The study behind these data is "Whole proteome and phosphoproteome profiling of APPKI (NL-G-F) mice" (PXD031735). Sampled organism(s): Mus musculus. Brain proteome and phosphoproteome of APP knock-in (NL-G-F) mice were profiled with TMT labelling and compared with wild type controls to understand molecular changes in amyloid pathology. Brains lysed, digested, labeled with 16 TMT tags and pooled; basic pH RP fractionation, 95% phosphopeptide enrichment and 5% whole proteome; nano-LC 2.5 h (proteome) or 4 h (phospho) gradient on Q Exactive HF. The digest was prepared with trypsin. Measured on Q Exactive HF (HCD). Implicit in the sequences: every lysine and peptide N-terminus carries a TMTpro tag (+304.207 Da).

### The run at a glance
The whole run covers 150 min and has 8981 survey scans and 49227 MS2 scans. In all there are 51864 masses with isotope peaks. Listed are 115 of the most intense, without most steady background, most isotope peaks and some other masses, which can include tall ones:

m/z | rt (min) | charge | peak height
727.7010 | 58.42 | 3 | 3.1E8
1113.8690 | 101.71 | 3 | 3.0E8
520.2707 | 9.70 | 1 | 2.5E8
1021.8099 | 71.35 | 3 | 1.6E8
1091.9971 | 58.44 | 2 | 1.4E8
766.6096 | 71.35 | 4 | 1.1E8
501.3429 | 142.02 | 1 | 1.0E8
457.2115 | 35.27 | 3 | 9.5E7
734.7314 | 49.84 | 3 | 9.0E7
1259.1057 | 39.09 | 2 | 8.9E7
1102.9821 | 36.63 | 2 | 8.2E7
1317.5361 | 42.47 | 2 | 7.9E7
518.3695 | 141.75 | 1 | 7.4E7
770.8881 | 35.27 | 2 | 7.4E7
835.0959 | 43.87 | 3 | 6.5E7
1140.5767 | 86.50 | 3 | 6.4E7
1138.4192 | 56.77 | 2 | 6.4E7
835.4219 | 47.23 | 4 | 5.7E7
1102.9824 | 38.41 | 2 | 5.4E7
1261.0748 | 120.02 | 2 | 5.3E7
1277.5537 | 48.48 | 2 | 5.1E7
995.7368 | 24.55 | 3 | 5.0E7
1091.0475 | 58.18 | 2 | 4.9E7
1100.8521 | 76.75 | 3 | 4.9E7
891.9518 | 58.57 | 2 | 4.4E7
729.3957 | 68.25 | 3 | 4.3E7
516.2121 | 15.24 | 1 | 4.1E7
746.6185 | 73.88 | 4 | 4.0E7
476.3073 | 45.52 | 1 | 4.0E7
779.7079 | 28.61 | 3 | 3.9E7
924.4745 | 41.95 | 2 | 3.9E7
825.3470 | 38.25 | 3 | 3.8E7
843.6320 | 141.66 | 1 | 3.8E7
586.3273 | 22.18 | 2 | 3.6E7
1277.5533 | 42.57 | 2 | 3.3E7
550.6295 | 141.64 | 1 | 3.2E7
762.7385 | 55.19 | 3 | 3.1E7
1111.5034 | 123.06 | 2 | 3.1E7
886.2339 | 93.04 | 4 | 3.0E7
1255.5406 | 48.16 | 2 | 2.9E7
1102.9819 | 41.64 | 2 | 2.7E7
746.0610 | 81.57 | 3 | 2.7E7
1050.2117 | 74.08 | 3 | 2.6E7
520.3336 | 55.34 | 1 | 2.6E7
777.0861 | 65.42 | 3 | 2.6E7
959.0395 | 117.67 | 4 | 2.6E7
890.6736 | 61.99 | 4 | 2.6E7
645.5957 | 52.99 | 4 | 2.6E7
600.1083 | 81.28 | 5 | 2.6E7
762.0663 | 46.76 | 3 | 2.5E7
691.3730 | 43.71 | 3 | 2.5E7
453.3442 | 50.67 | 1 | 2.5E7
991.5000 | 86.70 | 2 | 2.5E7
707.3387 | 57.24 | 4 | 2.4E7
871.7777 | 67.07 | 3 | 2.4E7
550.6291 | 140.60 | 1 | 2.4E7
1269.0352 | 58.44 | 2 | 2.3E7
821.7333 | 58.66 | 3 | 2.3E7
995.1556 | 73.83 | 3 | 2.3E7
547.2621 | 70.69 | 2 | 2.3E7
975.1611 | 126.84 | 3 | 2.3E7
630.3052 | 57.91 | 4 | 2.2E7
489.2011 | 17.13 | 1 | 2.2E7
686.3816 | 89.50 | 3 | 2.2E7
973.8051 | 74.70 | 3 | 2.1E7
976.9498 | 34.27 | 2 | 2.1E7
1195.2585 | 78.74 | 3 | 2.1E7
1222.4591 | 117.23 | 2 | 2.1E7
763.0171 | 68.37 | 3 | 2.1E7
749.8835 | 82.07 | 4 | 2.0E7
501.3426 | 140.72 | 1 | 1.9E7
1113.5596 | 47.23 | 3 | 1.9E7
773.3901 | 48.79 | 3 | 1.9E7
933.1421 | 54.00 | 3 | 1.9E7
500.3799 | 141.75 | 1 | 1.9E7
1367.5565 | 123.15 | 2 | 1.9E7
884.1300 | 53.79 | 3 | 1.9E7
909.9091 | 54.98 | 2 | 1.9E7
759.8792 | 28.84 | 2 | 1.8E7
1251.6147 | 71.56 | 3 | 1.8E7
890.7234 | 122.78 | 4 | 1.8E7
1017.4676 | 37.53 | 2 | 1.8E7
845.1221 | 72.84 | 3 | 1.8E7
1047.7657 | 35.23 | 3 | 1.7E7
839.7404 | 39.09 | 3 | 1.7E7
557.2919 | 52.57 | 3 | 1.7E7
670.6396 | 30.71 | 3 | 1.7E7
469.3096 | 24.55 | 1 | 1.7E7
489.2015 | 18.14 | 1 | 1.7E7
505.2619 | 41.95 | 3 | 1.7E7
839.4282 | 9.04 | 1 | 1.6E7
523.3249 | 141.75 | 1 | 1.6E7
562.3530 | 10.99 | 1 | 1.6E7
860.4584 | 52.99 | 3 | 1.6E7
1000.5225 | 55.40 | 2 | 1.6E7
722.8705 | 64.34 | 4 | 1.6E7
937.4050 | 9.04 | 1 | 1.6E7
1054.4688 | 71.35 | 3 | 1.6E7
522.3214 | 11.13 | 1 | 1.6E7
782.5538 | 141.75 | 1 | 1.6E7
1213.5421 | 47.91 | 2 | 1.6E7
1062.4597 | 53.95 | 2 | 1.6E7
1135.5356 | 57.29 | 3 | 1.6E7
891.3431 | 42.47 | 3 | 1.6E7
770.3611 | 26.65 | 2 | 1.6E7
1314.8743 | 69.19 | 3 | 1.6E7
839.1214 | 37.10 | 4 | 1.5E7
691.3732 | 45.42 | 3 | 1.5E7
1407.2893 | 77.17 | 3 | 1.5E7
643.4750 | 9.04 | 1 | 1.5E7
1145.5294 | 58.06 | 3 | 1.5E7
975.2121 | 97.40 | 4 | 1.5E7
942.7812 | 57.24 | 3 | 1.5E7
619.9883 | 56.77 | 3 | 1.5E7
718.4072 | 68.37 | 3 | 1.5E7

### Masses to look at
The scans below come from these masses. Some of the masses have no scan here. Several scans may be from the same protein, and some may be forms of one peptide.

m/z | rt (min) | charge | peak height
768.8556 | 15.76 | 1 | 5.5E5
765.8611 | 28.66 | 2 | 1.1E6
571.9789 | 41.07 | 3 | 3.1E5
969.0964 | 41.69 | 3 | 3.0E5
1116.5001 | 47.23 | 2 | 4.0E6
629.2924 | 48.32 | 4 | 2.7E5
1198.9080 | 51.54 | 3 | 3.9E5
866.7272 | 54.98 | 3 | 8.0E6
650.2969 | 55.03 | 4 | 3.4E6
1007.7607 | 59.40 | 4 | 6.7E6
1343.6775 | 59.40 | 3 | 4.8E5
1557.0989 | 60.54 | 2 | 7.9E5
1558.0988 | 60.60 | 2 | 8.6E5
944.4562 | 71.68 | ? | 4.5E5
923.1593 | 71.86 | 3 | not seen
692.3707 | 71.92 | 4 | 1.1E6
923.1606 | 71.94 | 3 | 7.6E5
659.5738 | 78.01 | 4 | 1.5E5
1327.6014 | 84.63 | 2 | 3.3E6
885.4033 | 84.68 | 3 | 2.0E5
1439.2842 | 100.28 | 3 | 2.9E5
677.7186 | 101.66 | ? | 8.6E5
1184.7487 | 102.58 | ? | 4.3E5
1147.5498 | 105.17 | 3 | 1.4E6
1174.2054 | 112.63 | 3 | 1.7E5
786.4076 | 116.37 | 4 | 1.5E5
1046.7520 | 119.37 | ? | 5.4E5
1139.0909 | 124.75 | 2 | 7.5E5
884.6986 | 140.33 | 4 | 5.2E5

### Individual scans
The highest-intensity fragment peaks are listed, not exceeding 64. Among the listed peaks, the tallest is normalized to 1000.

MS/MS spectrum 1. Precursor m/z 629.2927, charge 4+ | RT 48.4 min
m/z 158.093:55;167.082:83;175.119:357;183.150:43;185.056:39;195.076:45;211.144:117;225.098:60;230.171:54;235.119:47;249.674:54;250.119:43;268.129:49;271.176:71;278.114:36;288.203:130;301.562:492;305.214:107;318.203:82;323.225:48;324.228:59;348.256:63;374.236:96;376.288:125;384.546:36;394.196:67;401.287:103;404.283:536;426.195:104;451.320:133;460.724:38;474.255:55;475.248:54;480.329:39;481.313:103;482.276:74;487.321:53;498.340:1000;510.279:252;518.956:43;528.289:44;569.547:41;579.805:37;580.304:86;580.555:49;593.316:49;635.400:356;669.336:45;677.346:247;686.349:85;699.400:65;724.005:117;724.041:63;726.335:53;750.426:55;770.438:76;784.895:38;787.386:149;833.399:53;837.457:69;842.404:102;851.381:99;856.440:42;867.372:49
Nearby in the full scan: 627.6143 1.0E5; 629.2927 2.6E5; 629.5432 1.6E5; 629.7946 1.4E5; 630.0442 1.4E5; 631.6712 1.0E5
Possible peptides:
- S(ph)LHRNSTSS(ph)DQSDHPLLR: very low, 25%
- S(ph)LHRNSTS(ph)SDQSDHPLLR: very low, 20%
- S(ph)LHRNS(ph)TSSDQSDHPLLR: very low, 20%
- S(ph)LHRNST(ph)SSDQSDHPLLR: very low, 15%
From: Potassium channel subfamily T member 2 (Kcnt2, D3Z649)
Assigned peaks for the first candidate: 158.093 y1-17; 175.119 y1; 249.674 y4(2+); 271.176 y2-17; 288.203 y2; 305.214 tag ion; 318.203 y5(2+); 324.228 int(PLL); 394.196 b7(3+); 401.287 y3; 474.255 y8-18(2+); 480.329 y4-18; 481.313 y4-17; 487.321 b2-98; 498.340 y4; 635.400 y5; 726.335 b10-98(2+); 750.426 y6; 837.457 y7

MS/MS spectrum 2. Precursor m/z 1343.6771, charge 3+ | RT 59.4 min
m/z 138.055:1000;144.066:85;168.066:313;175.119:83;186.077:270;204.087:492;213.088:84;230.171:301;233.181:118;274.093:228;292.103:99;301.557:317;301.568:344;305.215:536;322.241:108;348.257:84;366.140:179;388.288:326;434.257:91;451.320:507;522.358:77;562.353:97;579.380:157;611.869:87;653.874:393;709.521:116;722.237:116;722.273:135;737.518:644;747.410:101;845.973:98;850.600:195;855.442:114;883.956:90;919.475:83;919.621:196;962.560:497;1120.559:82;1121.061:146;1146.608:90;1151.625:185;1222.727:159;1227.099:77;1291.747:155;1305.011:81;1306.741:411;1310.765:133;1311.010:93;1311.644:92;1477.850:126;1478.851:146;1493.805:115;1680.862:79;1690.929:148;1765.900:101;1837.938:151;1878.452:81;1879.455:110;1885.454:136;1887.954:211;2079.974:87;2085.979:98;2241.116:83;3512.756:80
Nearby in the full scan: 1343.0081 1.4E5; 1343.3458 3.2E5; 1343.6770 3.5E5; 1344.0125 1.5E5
Possible peptides:
- KLS(ph)SSESPAPDTGSSAASGEADTSRPGTQQK isolated at M+2: low, 45%
- KLSSS(ph)ESPAPDTGSSAASGEADTSRPGTQQK isolated at M+2: very low, 20%
- KLSS(ph)SESPAPDTGSSAASGEADTSRPGTQQK isolated at M+2: very low, 20%
From: Kinesin-like protein KIF21A (Kif21a, Q9QXL2)
Assigned peaks for the first candidate: 305.215 tag ion; 451.320 y1; 562.353 y2-17; 579.380 y2; 611.869 b6-98(2+); 653.874 y9(2+); 709.521 a1; 737.518 b1; 850.600 b2; 919.621 b3-98; 962.560 y6; 1120.559 y20(2+); 1121.061 y20(2+) isotope; 1222.727 b6-98; 1306.741 y9; 1477.850 b9-98; 1478.851 b9-98 isotope; 1765.900 y14

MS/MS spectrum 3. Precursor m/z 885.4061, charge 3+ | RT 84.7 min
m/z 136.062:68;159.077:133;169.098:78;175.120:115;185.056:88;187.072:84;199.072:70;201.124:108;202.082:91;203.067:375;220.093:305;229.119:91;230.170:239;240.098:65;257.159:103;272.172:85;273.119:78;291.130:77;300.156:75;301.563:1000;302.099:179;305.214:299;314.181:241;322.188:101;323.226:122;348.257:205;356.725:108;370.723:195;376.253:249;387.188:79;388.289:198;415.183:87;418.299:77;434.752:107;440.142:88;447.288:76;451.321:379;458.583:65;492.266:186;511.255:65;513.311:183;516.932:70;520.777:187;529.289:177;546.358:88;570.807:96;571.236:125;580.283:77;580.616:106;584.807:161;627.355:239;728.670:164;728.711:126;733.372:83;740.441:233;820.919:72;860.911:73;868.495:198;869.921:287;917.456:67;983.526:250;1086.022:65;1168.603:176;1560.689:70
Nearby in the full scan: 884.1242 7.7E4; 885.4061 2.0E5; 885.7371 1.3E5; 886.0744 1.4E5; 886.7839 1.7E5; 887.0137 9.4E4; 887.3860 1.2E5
Possible peptides:
- AHNLQDGQLS(ph)DTGDLGEDIASN: fairly high, 90%
- AHNLQDGQLSDT(ph)GDLGEDIASN: very low, 5%
From: Kinesin-like protein KIF21A (Kif21a, Q9QXL2)
Assigned peaks for the first candidate: 159.077 int(TG); 187.072 int(GE); 201.124 int(DL-28); 202.082 y2-18; 203.067 y2-17; 220.093 y2; 229.119 int(DL); 257.159 b2(2+); 273.119 y3-18; 291.130 y3; 300.156 int(LGE); 302.099 int(GED); 305.214 tag ion; 314.181 b3(2+); 348.257 a1; 370.723 b4(2+); 376.253 b1; 387.188 y4-17; 415.183 int(DLGE); 434.752 b5(2+); 492.266 b6(2+); 513.311 b2; 520.777 b7(2+); 584.807 b8(2+); 627.355 b3; 733.372 b11-98(2+); 740.441 b4; 868.495 b5; 869.921 b14-98(2+); 983.526 b6; 1168.603 b8

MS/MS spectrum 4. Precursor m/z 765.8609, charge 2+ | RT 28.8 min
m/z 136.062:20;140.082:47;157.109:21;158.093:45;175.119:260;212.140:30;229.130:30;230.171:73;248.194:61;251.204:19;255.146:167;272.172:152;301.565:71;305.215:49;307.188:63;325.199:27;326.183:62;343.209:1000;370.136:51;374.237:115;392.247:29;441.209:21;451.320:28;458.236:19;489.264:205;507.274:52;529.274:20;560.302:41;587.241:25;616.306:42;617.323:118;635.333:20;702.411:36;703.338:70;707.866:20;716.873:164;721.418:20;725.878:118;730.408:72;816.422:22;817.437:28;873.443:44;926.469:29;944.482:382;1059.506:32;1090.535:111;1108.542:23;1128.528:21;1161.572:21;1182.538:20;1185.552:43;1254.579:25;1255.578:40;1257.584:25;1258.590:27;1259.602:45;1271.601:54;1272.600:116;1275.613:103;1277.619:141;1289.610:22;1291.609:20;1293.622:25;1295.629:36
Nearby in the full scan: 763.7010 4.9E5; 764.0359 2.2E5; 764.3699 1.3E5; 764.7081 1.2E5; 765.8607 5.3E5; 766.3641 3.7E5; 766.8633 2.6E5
Possible peptides:
- S(ph)DAGISSADAPR: high, 99%
From: Leucine-rich repeat and immunoglobulin-like domain-containing nogo receptor-interacting protein 1 (Lingo1, Q9D1T0)
Assigned peaks: 157.109 y1-18; 158.093 y1-17; 175.119 y1; 255.146 y2-17; 272.172 y2; 305.215 tag ion; 325.199 y3-18; 326.183 y3-17; 343.209 y3; 441.209 y4-17; 458.236 y4; 489.264 b2-98; 529.274 y5; 560.302 b3-98; 587.241 b2; 616.306 y6; 617.323 b4-98; 703.338 y7; 716.873 p-98(2+); 730.408 b5-98; 816.422 y8; 817.437 b6-98; 873.443 y9; 926.469 y10-18; 944.482 y10; 1059.506 y11; 1090.535 b9-98; 1161.572 b10-98

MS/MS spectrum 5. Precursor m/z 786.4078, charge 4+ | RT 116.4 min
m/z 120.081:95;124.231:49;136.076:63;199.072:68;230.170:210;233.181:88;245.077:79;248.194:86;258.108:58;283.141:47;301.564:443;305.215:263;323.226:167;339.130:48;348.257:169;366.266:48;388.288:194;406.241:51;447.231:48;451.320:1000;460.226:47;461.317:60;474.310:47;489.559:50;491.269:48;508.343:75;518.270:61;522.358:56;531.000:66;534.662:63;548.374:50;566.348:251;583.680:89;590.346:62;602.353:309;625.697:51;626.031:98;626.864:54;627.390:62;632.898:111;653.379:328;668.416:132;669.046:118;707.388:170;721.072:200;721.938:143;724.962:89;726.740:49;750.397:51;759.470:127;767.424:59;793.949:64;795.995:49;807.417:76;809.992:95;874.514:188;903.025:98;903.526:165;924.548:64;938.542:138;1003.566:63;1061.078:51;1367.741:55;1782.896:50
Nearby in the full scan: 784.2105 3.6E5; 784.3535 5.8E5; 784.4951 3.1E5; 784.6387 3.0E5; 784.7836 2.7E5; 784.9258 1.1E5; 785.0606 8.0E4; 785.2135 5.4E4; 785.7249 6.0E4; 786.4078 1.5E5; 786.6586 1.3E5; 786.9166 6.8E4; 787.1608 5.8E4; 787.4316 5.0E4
Possible peptides:
- RKLEEALS(ph)TEGAEDTGNSDK: fairly high, 95%
From: Protein phosphatase 1G (Ppm1g, Q61074)
Assigned peaks: 258.108 int(EGA); 305.215 tag ion; 451.320 y1; 461.317 b1; 566.348 y2; 632.898 b5(2+); 653.379 y3; 668.416 b6(2+); 724.962 b7(2+); 750.397 y4-17; 759.470 b8-98(2+); 767.424 y4; 807.417 y5-17; 809.992 b9-98(2+); 874.514 b10-98(2+); 903.025 b11-98(2+); 903.526 b11-98(2+) isotope; 938.542 b12-98(2+)

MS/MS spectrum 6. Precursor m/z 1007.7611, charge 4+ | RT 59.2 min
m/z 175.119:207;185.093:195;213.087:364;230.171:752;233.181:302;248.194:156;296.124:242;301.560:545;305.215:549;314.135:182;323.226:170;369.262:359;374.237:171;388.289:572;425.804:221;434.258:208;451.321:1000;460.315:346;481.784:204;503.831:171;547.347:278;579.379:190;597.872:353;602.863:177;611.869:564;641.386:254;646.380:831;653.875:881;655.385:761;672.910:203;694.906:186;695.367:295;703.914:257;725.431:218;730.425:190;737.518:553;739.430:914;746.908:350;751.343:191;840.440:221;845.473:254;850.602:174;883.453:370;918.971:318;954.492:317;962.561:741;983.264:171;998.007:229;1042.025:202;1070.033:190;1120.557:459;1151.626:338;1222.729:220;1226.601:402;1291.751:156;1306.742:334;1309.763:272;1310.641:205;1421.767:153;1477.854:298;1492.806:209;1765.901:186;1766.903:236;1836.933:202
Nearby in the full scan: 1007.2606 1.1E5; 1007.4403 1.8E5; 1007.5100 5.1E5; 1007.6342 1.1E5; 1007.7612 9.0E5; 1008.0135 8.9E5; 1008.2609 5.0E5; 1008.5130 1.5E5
Possible peptides:
- KLS(ph)SSESPAPDTGSSAASGEADTSRPGTQQK isolated at M+1: medium, 75%
- KLSS(ph)SESPAPDTGSSAASGEADTSRPGTQQK isolated at M+1: very low, 20%
From: Kinesin-like protein KIF21A (Kif21a, Q9QXL2)
Assigned peaks for the first candidate: 185.093 int(SP); 213.087 int(PD); 296.124 int(ESP-18); 305.215 tag ion; 314.135 int(ESP); 369.262 b1(2+); 425.804 b2(2+); 451.321 y1; 460.315 b3-98(2+); 481.784 y6(2+); 503.831 b4-98(2+); 547.347 b5-98(2+); 579.379 y2; 611.869 b6-98(2+); 653.875 y9(2+); 655.385 b7-98(2+); 695.367 b7-18(2+); 703.914 b8-98(2+); 737.518 b1; 739.430 b9-98(2+); 746.908 y11(2+); 845.473 b11-98(2+); 850.602 b2; 883.453 y14(2+); 918.971 y15(2+); 954.492 y16(2+); 962.561 y6; 998.007 y17(2+); 1070.033 y19(2+); 1120.557 y20(2+); 1222.729 b6-98; 1226.601 y22(2+); 1306.742 y9; 1309.763 b7-98; 1310.641 y24(2+); 1421.767 y10; 1477.854 b9-98; 1492.806 y11; 1765.901 y14; 1766.903 y14 isotope; 1836.933 y15

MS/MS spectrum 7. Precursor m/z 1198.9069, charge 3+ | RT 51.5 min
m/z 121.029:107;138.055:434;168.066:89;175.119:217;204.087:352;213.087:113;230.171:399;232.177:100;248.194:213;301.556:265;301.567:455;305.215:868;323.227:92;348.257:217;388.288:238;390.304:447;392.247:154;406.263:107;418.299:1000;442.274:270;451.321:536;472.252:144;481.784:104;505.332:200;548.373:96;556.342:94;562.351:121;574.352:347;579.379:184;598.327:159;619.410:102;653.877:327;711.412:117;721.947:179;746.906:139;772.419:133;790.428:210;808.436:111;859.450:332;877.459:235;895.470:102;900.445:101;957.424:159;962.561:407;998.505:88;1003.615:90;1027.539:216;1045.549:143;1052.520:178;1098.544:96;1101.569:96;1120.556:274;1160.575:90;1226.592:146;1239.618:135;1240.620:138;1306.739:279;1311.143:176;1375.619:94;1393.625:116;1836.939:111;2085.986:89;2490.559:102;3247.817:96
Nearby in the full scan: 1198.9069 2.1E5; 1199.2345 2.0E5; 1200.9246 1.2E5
Possible peptides:
- LSSSES(ph)PAPDTGSSAASGEADTSRPGTQQK: medium, 70%
- LSS(ph)SESPAPDTGSSAASGEADTSRPGTQQK: very low, 10%
- LSSS(ph)ESPAPDTGSSAASGEADTSRPGTQQK: very low, 10%
From: Kinesin-like protein KIF21A (Kif21a, Q9QXL2)
Assigned peaks for the first candidate: 213.087 int(PD); 305.215 tag ion; 390.304 a1; 418.299 b1; 451.321 y1; 481.784 y6(2+); 505.332 b2; 562.351 y2-17; 574.352 b3-18; 579.379 y2; 653.877 y9(2+); 746.906 y11(2+); 790.428 b5-18; 808.436 b5; 877.459 b6-98; 957.424 b6-18; 962.561 y6; 1045.549 b8-98; 1120.556 y20(2+); 1226.592 y22(2+); 1306.739 y9; 1836.939 y15

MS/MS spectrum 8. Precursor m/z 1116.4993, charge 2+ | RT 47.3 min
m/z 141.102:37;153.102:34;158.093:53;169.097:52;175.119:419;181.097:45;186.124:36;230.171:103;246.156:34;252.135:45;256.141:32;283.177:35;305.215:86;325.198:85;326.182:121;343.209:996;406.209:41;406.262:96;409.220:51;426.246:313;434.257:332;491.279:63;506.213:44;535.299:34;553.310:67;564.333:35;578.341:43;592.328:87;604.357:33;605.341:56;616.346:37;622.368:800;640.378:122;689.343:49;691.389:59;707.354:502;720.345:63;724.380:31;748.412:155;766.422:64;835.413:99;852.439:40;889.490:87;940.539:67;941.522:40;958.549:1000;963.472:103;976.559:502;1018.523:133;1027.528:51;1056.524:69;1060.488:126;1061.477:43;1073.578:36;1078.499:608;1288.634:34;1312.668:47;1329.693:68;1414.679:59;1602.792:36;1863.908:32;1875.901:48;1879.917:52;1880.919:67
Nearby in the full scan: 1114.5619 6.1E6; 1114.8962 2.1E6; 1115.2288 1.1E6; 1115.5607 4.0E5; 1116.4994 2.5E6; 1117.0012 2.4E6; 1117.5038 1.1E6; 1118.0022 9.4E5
Possible peptides:
- EGTDQQDPIGS(ph)PVT(ph)PAR: high, 99%
From: Leucine-rich repeat-containing protein 75A (Lrrc75a, Q7TSF4)
Assigned peaks: 141.102 int(PA-28); 158.093 y1-17; 169.097 int(PA); 175.119 y1; 246.156 y2; 305.215 tag ion; 325.198 y3-18; 326.182 y3-17; 343.209 y3; 406.262 a1; 426.246 y4-98; 434.257 b1; 491.279 b2; 506.213 y4-18; 564.333 a3; 592.328 b3; 622.368 y6-98; 689.343 b4-18; 707.354 b4; 720.345 y6; 835.413 b5; 963.472 b6; 1056.524 y10-98; 1060.488 b7-18; 1061.477 b7-17; 1078.499 b7; 1288.634 b9; 1414.679 b11-98

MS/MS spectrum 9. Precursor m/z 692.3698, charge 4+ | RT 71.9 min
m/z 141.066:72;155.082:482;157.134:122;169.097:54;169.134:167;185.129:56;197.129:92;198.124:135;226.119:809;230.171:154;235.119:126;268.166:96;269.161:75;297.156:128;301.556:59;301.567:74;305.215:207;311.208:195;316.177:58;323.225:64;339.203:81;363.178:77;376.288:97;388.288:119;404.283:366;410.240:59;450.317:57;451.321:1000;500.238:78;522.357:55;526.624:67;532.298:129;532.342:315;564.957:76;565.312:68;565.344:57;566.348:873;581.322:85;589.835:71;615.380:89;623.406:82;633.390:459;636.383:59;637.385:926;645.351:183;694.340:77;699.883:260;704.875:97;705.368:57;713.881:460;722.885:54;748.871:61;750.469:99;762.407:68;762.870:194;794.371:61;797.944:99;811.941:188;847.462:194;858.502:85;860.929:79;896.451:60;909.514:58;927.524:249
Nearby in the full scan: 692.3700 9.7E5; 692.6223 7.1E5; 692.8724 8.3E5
Possible peptides:
- VQTPQS(ph)PHQHPVAPGAIADK: high, 99%
From: IQ motif and SEC7 domain-containing protein 3 (Iqsec3, Q3TES0)
Assigned peaks: 155.082 int(PG); 157.134 int(AI-28); 169.097 int(AP); 169.134 int(PV-28); 185.129 int(AI); 197.129 int(PV); 198.124 int(PQ-28); 226.119 int(PQ); 235.119 int(PH); 268.166 int(PVA); 297.156 int(APGA); 305.215 tag ion; 339.203 int(PGAI); 363.178 int(PHQ); 376.288 a1; 404.283 b1; 410.240 int(PGAIA); 451.321 y1; 500.238 int(PHQH); 532.342 b2; 566.348 y2; 615.380 b3-18; 633.390 b3; 637.385 y3; 645.351 b9-98(2+); 694.340 b9(2+); 713.881 b10-98(2+); 750.469 y4; 762.407 b11-98(2+); 762.870 b10(2+); 811.941 b12-98(2+); 847.462 b13-98(2+); 858.502 b5; 860.929 b12(2+); 896.451 b13(2+); 927.524 b6-98

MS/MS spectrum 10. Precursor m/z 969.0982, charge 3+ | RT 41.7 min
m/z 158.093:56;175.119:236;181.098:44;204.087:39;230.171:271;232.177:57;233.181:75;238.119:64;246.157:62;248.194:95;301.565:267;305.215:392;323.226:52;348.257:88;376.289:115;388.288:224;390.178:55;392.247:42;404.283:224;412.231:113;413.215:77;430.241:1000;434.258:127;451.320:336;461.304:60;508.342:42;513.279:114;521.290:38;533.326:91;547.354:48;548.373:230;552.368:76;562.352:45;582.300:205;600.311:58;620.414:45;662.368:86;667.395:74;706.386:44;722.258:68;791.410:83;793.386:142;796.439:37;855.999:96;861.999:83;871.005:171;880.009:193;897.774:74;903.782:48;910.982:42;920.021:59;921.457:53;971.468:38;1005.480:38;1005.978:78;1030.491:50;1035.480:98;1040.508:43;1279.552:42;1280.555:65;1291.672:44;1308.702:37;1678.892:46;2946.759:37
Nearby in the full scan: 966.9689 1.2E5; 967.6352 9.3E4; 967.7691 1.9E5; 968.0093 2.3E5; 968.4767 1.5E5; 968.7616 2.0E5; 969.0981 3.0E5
Possible peptides:
- VEEEEDEDDNKS(ph)VST(ph)PSAR isolated at M+1: high, 98%
From: DENN domain containing 4A (Dennd4a, E9Q8V6)
Assigned peaks: 158.093 y1-17; 175.119 y1; 246.157 y2; 305.215 tag ion; 376.289 a1; 390.178 y7-18(2+); 404.283 b1; 412.231 y4-18; 413.215 y4-17; 430.241 y4; 513.279 y5-98; 533.326 b2; 600.311 y6-98; 662.368 b3; 791.410 b4; 1005.480 b12-98(2+); 1005.978 b12-98(2+) isotope; 1035.480 b6; 1279.552 b8; 1280.555 b8 isotope

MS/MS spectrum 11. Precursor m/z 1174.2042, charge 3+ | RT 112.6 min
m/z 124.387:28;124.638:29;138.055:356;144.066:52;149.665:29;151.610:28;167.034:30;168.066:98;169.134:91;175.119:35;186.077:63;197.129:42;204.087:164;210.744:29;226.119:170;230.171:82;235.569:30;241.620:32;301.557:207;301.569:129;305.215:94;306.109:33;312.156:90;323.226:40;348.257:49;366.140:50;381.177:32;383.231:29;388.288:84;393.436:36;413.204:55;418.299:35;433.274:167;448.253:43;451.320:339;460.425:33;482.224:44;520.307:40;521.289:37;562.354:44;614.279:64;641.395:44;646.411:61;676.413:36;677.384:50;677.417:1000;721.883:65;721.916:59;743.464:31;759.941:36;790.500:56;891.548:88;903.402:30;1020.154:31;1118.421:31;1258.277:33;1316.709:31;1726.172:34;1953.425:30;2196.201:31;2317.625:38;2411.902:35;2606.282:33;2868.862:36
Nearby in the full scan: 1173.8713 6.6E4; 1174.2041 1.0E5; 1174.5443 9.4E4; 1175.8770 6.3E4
Possible peptides:
- QSSM(ox)DS(ph)EGNFNPQPVDTS(ph)NITIPEK isolated at M+1: very low, 15%
- QSS(ph)M(ox)DS(ph)EGNFNPQPVDTSNITIPEK isolated at M+1: very low, 15%
- QSS(ph)M(ox)DSEGNFNPQPVDTS(ph)NITIPEK isolated at M+1: very low, 15%
- QSSM(ox)DS(ph)EGNFNPQPVDT(ph)SNITIPEK isolated at M+1: very low, 15%
From: Ryanodine receptor 2 (Ryr2, E9Q401), if the peptide is right
Assigned peaks for the first candidate: 305.215 tag ion; 312.156 int(PVD); 413.204 int(PVDT); 433.274 b1; 451.320 y1; 520.307 b2; 562.354 y2-18; 677.417 y3; 790.500 y4; 891.548 y5

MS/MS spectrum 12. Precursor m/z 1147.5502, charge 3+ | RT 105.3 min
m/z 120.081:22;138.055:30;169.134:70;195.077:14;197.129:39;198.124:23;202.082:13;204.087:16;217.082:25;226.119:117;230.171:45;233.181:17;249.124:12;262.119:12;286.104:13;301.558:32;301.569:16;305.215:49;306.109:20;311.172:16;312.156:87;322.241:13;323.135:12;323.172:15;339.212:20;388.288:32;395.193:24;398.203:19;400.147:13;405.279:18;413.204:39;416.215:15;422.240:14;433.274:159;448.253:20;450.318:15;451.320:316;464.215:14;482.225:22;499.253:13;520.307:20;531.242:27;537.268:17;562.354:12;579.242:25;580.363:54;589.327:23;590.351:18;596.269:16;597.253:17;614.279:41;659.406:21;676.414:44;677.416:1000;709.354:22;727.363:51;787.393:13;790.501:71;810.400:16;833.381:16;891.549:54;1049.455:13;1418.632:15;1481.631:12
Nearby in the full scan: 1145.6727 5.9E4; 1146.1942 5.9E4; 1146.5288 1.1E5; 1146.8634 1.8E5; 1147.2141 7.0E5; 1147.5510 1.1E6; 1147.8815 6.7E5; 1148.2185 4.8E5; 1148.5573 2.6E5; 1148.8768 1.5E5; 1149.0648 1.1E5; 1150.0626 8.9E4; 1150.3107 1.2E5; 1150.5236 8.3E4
Possible peptides:
- QSSM(ox)DSEGNFNPQPVDTS(ph)NITIPEK isolated at M+1: very low, 30%
- QSS(ph)M(ox)DSEGNFNPQPVDTSNITIPEK isolated at M+1: very low, 25%
- QSSM(ox)DSEGNFNPQPVDT(ph)SNITIPEK isolated at M+1: very low, 20%
- QSSM(ox)DS(ph)EGNFNPQPVDTSNITIPEK isolated at M+1: very low, 10%
From: Ryanodine receptor 2 (Ryr2, E9Q401)
Assigned peaks for the first candidate: 120.081 immonium F; 169.134 int(PV-28); 197.129 int(PV); 198.124 int(PQ-28); 217.082 int(SE); 226.119 int(PQ); 262.119 int(NF); 305.215 tag ion; 312.156 int(PVD); 323.172 int(PQP); 339.212 y3(2+); 405.279 a1; 413.204 int(PVDT); 422.240 int(PQPV); 433.274 b1; 451.320 y1; 520.307 b2; 537.268 int(PQPVD); 562.354 y2-18; 580.363 y2; 589.327 b3-18; 659.406 y3-18; 677.416 y3; 790.501 y4; 891.549 y5

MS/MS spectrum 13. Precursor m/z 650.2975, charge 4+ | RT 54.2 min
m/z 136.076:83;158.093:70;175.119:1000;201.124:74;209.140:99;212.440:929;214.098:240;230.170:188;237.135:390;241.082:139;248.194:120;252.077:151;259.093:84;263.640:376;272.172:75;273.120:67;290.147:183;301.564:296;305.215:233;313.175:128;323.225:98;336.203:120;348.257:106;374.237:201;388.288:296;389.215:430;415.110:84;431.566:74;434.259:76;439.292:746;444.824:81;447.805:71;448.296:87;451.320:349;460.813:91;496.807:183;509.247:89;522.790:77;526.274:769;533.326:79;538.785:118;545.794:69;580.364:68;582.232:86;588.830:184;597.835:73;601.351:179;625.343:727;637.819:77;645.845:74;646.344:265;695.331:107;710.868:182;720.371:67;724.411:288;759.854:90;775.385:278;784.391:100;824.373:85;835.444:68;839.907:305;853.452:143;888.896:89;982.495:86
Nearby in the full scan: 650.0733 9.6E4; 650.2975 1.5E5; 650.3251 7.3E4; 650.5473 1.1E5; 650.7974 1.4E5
Possible peptides:
- S(ph)AKDS(ph)DDEEEVVHVDR: high, 99%
From: Syntaxin-1B (Stx1b, P61264)
Assigned peaks: 158.093 y1-17; 175.119 y1; 209.140 int(VH-28); 237.135 int(VH); 241.082 int(EE-18); 259.093 int(EE); 263.640 y4(2+); 273.120 y2-17; 290.147 y2; 305.215 tag ion; 313.175 y5(2+); 336.203 int(VVH); 389.215 y3; 439.292 b3-98(2+); 496.807 b4-98(2+); 509.247 y4-17; 526.274 y4; 545.794 b4(2+); 625.343 y5; 637.819 b6-98(2+); 695.331 b7-98(2+); 724.411 y6; 759.854 b8-98(2+); 824.373 b9-98(2+); 835.444 y7-18; 853.452 y7; 888.896 b10-98(2+); 982.495 y8

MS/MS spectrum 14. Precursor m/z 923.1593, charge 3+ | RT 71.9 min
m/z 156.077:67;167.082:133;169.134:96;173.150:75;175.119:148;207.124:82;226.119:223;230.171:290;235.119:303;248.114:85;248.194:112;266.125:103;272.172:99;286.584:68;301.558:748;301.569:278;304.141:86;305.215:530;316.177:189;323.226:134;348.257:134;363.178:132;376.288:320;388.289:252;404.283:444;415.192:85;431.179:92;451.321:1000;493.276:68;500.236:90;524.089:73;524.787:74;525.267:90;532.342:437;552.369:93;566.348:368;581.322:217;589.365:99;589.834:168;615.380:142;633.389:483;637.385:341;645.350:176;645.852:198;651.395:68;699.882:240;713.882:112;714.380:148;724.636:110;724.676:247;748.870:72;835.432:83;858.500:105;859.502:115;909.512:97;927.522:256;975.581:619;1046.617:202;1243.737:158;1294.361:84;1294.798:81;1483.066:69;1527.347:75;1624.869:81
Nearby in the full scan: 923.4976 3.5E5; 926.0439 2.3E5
Possible peptides:
- VQTPQS(ph)PHQHPVAPGAIADK isolated at M+1: high, 99%
From: IQ motif and SEC7 domain-containing protein 3 (Iqsec3, Q3TES0)
Assigned peaks: 207.124 int(PH-28); 226.119 int(PQ); 235.119 int(PH); 266.125 int(HQ); 305.215 tag ion; 363.178 int(PHQ); 376.288 a1; 404.283 b1; 451.321 y1; 493.276 int(PVAPGA); 500.236 int(PHQH); 525.267 int(PGAIAD); 532.342 b2; 566.348 y2; 581.322 b8-98(2+); 615.380 b3-18; 633.389 b3; 637.385 y3; 645.350 b9-98(2+); 645.852 b9-98(2+) isotope; 713.882 b10-98(2+); 714.380 b10-98(2+) isotope; 858.500 b5; 859.502 b5 isotope; 927.522 b6-98; 975.581 y7; 1046.617 y8

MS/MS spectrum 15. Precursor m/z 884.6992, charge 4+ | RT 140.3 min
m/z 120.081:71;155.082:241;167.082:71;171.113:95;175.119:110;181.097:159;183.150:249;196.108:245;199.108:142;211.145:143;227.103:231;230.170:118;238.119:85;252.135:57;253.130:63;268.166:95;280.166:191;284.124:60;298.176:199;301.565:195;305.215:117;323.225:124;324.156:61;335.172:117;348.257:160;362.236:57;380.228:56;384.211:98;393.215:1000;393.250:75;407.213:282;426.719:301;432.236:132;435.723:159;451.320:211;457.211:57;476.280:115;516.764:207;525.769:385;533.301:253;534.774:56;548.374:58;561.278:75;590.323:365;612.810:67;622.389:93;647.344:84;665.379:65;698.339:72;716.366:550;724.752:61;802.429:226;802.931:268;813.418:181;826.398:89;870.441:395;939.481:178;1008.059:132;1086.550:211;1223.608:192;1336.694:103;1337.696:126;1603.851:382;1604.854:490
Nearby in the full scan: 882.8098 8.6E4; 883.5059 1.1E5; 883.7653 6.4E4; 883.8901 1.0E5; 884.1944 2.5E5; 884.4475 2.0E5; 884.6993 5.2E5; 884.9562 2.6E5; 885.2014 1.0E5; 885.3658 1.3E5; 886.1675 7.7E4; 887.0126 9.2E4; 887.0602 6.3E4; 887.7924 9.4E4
Possible peptides:
- GGGGGGS(ph)PGPTAGPEPLSLPGILHFIQHEWAR isolated at M+2: high, 99%
From: Striatin-4 (Strn4, P58404)
Assigned peaks: 120.081 immonium F; 175.119 y1; 252.135 int(PGP); 268.166 int(LPG); 280.166 int(PLS-18); 284.124 int(GPE); 298.176 int(PLS); 305.215 tag ion; 324.156 int(PEP); 362.236 b1; 432.236 y3; 476.280 b3; 533.301 b4; 534.774 y8-18(2+); 561.278 y4; 590.323 b5; 647.344 b6; 665.379 int(PGILHF); 698.339 y5; 716.366 b7-98; 802.429 y13(2+); 802.931 y13(2+) isotope; 813.418 b8-98; 826.398 y6; 870.441 b9-98; 939.481 y7; 1086.550 y8; 1223.608 y9; 1336.694 y10; 1337.696 y10 isotope; 1603.851 y13; 1604.854 y13 isotope

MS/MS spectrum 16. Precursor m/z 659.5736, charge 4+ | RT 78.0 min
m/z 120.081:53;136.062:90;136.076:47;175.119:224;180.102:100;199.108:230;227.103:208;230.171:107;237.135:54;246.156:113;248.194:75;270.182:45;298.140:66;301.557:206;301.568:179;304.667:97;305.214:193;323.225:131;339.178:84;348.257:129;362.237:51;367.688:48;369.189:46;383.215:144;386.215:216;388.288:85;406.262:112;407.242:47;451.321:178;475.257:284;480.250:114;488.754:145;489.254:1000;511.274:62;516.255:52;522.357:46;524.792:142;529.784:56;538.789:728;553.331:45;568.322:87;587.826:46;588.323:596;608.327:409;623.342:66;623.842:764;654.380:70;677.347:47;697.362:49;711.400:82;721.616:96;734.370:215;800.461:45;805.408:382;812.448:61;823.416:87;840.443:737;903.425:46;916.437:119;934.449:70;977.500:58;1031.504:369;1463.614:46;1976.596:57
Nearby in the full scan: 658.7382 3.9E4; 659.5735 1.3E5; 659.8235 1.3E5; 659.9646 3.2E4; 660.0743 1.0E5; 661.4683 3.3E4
Possible peptides:
- TFTGEHVVALM(ox)PEAGS(ph)PQHAR: high, 99%
From: Ganglioside-induced differentiation-associated protein 1-like 1 (Gdap1l1, Q8VE33)
Assigned peaks: 120.081 immonium F; 175.119 y1; 199.108 int(PE-28); 227.103 int(PE); 237.135 int(HV); 246.156 y2; 270.182 int(VVA); 298.140 int(PEA); 304.667 y5(2+); 305.214 tag ion; 339.178 y6-98(2+); 367.688 y7-98(2+); 383.215 y3; 406.262 b1; 407.242 int(HVVA); 480.250 b6-18(2+); 489.254 b6(2+); 511.274 y4; 516.255 y10-98(2+); 529.784 b7-18(2+); 538.789 b7(2+); 553.331 b2; 588.323 b8(2+); 608.327 y5; 623.842 b9(2+); 654.380 b3; 677.347 y6-98; 711.400 b4; 734.370 y7-98; 805.408 y8-98; 812.448 a5; 840.443 b5; 934.449 y9-98; 977.500 b6; 1031.504 y10-98

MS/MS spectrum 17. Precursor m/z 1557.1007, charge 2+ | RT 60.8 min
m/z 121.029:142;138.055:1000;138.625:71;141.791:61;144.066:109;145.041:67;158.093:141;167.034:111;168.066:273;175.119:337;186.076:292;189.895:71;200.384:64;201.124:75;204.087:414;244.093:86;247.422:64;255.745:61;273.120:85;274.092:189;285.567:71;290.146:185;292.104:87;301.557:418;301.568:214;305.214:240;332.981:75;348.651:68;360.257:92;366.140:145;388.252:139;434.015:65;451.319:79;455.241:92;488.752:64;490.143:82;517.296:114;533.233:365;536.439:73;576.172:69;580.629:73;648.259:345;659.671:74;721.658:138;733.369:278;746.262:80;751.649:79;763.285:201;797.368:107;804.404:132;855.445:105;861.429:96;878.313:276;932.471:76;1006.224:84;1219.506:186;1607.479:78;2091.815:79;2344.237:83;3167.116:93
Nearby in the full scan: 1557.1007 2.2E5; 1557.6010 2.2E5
Possible peptides:
- M(ox)ESEAGADDS(ph)AEEGDLLDDDDNEDR: medium, 80%
- M(ox)ES(ph)EAGADDSAEEGDLLDDDDNEDR: very low, 10%
From: Heterogeneous nuclear ribonucleoproteins C1/C2 (Hnrnpc, Q9Z204)
Assigned peaks for the first candidate: 158.093 y1-17; 175.119 y1; 244.093 int(GAD); 273.120 y2-17; 290.146 y2; 305.214 tag ion; 517.296 b2-64; 533.233 y4; 648.259 y5; 733.369 b4-64; 746.262 y6-17; 763.285 y6; 797.368 b4; 804.404 b5-64; 861.429 b6-64; 878.313 y7; 932.471 b7-64; 1219.506 y10

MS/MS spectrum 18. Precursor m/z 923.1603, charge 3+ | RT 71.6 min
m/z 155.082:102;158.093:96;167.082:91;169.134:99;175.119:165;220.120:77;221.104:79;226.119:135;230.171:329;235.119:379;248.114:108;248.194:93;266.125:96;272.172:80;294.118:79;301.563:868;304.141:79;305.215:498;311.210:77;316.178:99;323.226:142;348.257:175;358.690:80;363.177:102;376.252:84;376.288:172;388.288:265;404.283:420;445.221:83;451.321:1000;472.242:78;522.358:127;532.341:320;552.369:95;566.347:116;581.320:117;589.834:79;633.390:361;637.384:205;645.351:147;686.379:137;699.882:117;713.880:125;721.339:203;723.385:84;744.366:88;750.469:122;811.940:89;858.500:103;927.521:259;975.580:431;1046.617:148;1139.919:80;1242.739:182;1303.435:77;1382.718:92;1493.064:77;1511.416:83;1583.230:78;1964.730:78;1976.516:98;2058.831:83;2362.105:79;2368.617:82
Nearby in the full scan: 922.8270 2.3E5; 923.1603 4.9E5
Possible peptides:
- VQTPQS(ph)PHQHPVAPGAIADK isolated at M+1: high, 99%
From: IQ motif and SEC7 domain-containing protein 3 (Iqsec3, Q3TES0)
Assigned peaks: 155.082 int(PG); 226.119 int(PQ); 235.119 int(PH); 266.125 int(HQ); 305.215 tag ion; 363.177 int(PHQ); 376.288 a1; 404.283 b1; 451.321 y1; 532.341 b2; 566.347 y2; 581.320 b8-98(2+); 633.390 b3; 637.384 y3; 645.351 b9-98(2+); 713.880 b10-98(2+); 750.469 y4; 811.940 b12-98(2+); 858.500 b5; 927.521 b6-98; 975.580 y7; 1046.617 y8; 1242.739 y10

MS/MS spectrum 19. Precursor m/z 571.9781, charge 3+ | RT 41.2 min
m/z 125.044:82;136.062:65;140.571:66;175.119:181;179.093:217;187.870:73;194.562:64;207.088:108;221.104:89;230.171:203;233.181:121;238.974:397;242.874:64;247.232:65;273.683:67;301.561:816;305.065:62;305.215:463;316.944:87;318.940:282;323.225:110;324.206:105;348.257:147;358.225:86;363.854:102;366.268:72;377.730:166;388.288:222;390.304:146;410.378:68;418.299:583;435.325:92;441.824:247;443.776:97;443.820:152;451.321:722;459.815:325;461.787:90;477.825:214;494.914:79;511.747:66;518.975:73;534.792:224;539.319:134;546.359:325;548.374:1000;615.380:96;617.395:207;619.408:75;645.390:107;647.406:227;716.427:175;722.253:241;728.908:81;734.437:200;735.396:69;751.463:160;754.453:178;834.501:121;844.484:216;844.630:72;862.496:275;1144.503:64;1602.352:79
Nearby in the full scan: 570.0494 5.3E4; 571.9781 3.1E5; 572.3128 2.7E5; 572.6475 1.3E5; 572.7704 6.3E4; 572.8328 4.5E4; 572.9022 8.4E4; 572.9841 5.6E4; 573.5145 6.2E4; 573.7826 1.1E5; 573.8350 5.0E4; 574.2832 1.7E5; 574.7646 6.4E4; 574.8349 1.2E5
Possible peptides:
- LQTSQHS(ph)PK: high, 99%
From: IQ motif and SEC7 domain-containing protein 3 (Iqsec3, Q3TES0)
Assigned peaks: 305.065 int(HS(ph)); 305.215 tag ion; 377.730 y4-98(2+); 390.304 a1; 418.299 b1; 451.321 y1; 534.792 b7-98(2+); 539.319 p-98(3+); 546.359 b2; 548.374 y2; 617.395 y3-98; 619.408 a3; 647.406 b3; 716.427 b4-18; 734.437 b4; 754.453 y4-98; 834.501 a5; 844.484 b5-18; 862.496 b5

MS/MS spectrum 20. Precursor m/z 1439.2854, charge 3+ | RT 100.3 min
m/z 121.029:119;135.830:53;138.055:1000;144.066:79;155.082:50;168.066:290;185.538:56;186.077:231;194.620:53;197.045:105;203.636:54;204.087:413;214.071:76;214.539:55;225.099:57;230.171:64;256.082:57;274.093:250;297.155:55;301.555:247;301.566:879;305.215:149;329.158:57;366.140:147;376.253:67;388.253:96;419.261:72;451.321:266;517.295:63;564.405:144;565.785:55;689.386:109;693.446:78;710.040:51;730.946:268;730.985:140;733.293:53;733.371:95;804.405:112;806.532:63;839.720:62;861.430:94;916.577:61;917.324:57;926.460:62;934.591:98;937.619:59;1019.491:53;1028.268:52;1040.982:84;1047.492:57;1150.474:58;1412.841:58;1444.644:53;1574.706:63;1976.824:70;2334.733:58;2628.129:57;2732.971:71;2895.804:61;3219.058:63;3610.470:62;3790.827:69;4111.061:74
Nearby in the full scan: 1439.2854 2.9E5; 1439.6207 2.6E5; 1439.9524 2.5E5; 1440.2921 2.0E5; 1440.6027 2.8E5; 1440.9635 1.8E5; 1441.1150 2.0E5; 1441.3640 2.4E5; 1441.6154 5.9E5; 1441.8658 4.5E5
Possible peptides:
- M(ox)ES(ph)EAGADDSAEEGDLLDDDDNEDRGDDQLELK: low, 50%
- M(ox)ESEAGADDS(ph)AEEGDLLDDDDNEDRGDDQLELK: very low, 10%
From: Heterogeneous nuclear ribonucleoproteins C1/C2 (Hnrnpc, Q9Z204), if the peptide is right
Assigned peaks for the first candidate: 305.215 tag ion; 451.321 y1; 517.295 b2-64; 564.405 y2; 689.386 y9(2+); 693.446 y3; 806.532 y4; 916.577 y5-18; 934.591 y5; 1040.982 y15(2+)

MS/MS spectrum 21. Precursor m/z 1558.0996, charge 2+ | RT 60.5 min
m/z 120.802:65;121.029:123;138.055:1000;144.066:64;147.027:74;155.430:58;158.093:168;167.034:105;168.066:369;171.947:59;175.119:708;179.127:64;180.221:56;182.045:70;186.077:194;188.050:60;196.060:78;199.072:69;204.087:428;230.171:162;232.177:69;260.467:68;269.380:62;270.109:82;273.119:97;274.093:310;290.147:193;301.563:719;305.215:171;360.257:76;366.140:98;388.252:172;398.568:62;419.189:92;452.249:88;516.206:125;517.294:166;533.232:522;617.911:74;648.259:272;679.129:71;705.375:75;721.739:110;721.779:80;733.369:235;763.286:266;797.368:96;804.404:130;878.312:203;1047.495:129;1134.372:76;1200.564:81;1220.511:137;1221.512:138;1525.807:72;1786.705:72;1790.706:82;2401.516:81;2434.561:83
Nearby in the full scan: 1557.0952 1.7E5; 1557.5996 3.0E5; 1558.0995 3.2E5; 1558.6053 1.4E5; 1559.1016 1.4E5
Possible peptides:
- M(ox)ESEAGADDS(ph)AEEGDLLDDDDNEDR isolated at M+2: medium, 70%
- M(ox)ES(ph)EAGADDSAEEGDLLDDDDNEDR isolated at M+2: very low, 15%
From: Heterogeneous nuclear ribonucleoproteins C1/C2 (Hnrnpc, Q9Z204)
Assigned peaks for the first candidate: 158.093 y1-17; 175.119 y1; 273.119 y2-17; 290.147 y2; 305.215 tag ion; 419.189 y3; 452.249 b1; 516.206 y4-17; 517.294 b2-64; 533.232 y4; 648.259 y5; 733.369 b4-64; 763.286 y6; 797.368 b4; 804.404 b5-64; 878.312 y7; 1047.495 b8-64

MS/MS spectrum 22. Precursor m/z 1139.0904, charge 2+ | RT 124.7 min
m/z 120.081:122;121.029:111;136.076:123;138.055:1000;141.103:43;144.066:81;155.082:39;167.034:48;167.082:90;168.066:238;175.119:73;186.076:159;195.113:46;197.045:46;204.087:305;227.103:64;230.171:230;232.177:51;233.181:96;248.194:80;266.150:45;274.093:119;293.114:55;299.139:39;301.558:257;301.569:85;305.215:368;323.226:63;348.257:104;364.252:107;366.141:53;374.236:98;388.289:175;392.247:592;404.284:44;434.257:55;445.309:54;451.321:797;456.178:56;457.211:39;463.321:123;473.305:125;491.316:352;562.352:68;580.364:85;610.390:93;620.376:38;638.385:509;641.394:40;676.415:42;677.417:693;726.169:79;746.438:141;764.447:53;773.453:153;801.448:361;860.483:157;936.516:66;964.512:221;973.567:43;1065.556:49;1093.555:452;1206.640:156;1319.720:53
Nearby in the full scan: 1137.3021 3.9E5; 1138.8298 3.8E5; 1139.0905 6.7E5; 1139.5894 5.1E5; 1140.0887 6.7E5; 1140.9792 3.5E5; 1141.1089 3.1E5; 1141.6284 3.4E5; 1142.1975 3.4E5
Possible peptides:
- SVFYYEILNS(ph)PEK: high, 99%
From: 14-3-3 protein zeta/delta (Ywhaz, P63101) (or a close relative)
Assigned peaks: 120.081 immonium F; 136.076 immonium Y; 227.103 int(PE); 293.114 int(YE); 305.215 tag ion; 364.252 a1; 392.247 b1; 451.321 y1; 456.178 int(YYE); 463.321 a2; 473.305 b2-18; 491.316 b2; 562.352 y2-18; 580.364 y2; 610.390 a3; 620.376 b3-18; 638.385 b3; 677.417 y3; 746.438 y4-98; 773.453 a4; 801.448 b4; 860.483 y5-98; 936.516 a5; 964.512 b5; 973.567 y6-98; 1065.556 a6; 1093.555 b6; 1206.640 b7; 1319.720 b8

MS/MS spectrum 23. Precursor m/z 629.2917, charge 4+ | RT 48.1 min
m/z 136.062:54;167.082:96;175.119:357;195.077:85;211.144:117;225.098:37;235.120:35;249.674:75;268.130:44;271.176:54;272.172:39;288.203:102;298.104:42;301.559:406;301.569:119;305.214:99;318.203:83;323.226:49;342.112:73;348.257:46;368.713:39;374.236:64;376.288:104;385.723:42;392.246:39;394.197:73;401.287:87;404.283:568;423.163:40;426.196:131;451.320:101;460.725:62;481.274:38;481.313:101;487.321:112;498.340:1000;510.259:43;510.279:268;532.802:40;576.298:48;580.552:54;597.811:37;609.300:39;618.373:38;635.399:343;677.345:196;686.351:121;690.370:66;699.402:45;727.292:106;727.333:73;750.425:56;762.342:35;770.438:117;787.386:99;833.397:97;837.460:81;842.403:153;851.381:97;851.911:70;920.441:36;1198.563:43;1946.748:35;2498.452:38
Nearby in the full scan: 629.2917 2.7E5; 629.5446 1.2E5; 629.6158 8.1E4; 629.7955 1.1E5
Possible peptides:
- SLHRNSTSS(ph)DQS(ph)DHPLLR: very low, 10%
- SLHRNSTS(ph)S(ph)DQSDHPLLR: very low, 10%
- SLHRNS(ph)TSS(ph)DQSDHPLLR: very low, 5%
- S(ph)LHRNSTSS(ph)DQSDHPLLR: very low, 5%
From: Potassium channel subfamily T member 2 (Kcnt2, D3Z649), if the peptide is right
Assigned peaks for the first candidate: 175.119 y1; 249.674 y4(2+); 271.176 y2-17; 288.203 y2; 305.214 tag ion; 318.203 y5(2+); 392.246 b1; 401.287 y3; 481.313 y4-17; 487.321 b2-18; 498.340 y4; 618.373 y5-17; 635.399 y5; 686.351 b10-98(2+); 750.425 y6

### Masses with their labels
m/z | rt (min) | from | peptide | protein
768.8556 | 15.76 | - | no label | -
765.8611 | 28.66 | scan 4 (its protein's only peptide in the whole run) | S(ph)DAGISSADAPR | Lingo1 (rests on one peptide)
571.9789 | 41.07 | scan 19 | LQTSQHS(ph)PK | Iqsec3
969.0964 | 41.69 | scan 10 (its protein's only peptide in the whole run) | VEEEEDEDDNKS(ph)VST(ph)PSAR isolated at M+1 | Dennd4a (rests on one peptide)
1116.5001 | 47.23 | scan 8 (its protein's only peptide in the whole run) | EGTDQQDPIGS(ph)PVT(ph)PAR | Lrrc75a (rests on one peptide)
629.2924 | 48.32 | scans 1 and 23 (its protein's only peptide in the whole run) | S(ph)LHRNSTSS(ph)DQSDHPLLR (site uncertain) | Kcnt2 (rests on one peptide)
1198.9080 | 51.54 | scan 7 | LSSSES(ph)PAPDTGSSAASGEADTSRPGTQQK (site uncertain) | Kif21a
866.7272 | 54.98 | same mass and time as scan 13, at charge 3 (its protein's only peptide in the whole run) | S(ph)AKDS(ph)DDEEEVVHVDR | Stx1b (rests on one peptide)
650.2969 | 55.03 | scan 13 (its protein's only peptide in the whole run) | S(ph)AKDS(ph)DDEEEVVHVDR | Stx1b (rests on one peptide)
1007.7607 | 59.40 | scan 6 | KLS(ph)SSESPAPDTGSSAASGEADTSRPGTQQK isolated at M+1 (site uncertain) | Kif21a
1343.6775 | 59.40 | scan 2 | KLS(ph)SSESPAPDTGSSAASGEADTSRPGTQQK isolated at M+2 (site uncertain) | Kif21a
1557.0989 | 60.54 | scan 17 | M(ox)ESEAGADDS(ph)AEEGDLLDDDDNEDR (site uncertain) | Hnrnpc
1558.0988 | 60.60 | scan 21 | M(ox)ESEAGADDS(ph)AEEGDLLDDDDNEDR isolated at M+2 (site uncertain) | Hnrnpc
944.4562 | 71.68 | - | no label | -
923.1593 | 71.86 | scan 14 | VQTPQS(ph)PHQHPVAPGAIADK isolated at M+1 | Iqsec3
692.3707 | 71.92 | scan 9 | VQTPQS(ph)PHQHPVAPGAIADK | Iqsec3
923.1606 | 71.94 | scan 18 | VQTPQS(ph)PHQHPVAPGAIADK isolated at M+1 | Iqsec3
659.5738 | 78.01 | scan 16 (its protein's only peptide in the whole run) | TFTGEHVVALM(ox)PEAGS(ph)PQHAR | Gdap1l1 (rests on one peptide)
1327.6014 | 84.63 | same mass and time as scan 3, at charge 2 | AHNLQDGQLS(ph)DTGDLGEDIASN (site uncertain) | Kif21a
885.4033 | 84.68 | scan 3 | AHNLQDGQLS(ph)DTGDLGEDIASN (site uncertain) | Kif21a
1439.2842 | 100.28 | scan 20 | M(ox)ES(ph)EAGADDSAEEGDLLDDDDNEDRGDDQLELK (uncertain) | Hnrnpc, if the peptide is right
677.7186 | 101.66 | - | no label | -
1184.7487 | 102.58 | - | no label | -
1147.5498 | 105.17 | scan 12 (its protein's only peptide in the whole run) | QSSM(ox)DSEGNFNPQPVDTS(ph)NITIPEK isolated at M+1 (site uncertain) | Ryr2 (rests on one peptide)
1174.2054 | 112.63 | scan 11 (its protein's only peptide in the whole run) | QSSM(ox)DS(ph)EGNFNPQPVDTS(ph)NITIPEK isolated at M+1 (only a guess) | Ryr2, if the peptide is right (rests on one peptide)
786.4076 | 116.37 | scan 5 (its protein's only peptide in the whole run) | RKLEEALS(ph)TEGAEDTGNSDK | Ppm1g (rests on one peptide)
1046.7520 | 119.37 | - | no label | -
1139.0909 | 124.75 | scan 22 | SVFYYEILNS(ph)PEK | Ywhaz (or a close relative)
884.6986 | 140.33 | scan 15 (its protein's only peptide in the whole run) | GGGGGGS(ph)PGPTAGPEPLSLPGILHFIQHEWAR isolated at M+2 | Strn4 (rests on one peptide)

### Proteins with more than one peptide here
- Scans 2, 3, 6 and 7: 3 peptides of Kinesin-like protein KIF21A (Kif21a, Q9QXL2). These scans cover residues 853-883 and 1651-1672 of its 1672 residues.
- Scans 9, 14, 18 and 19: 2 peptides of IQ motif and SEC7 domain-containing protein 3 (Iqsec3, Q3TES0). These scans cover residues 127-146 and 1049-1057 of its 1195 residues.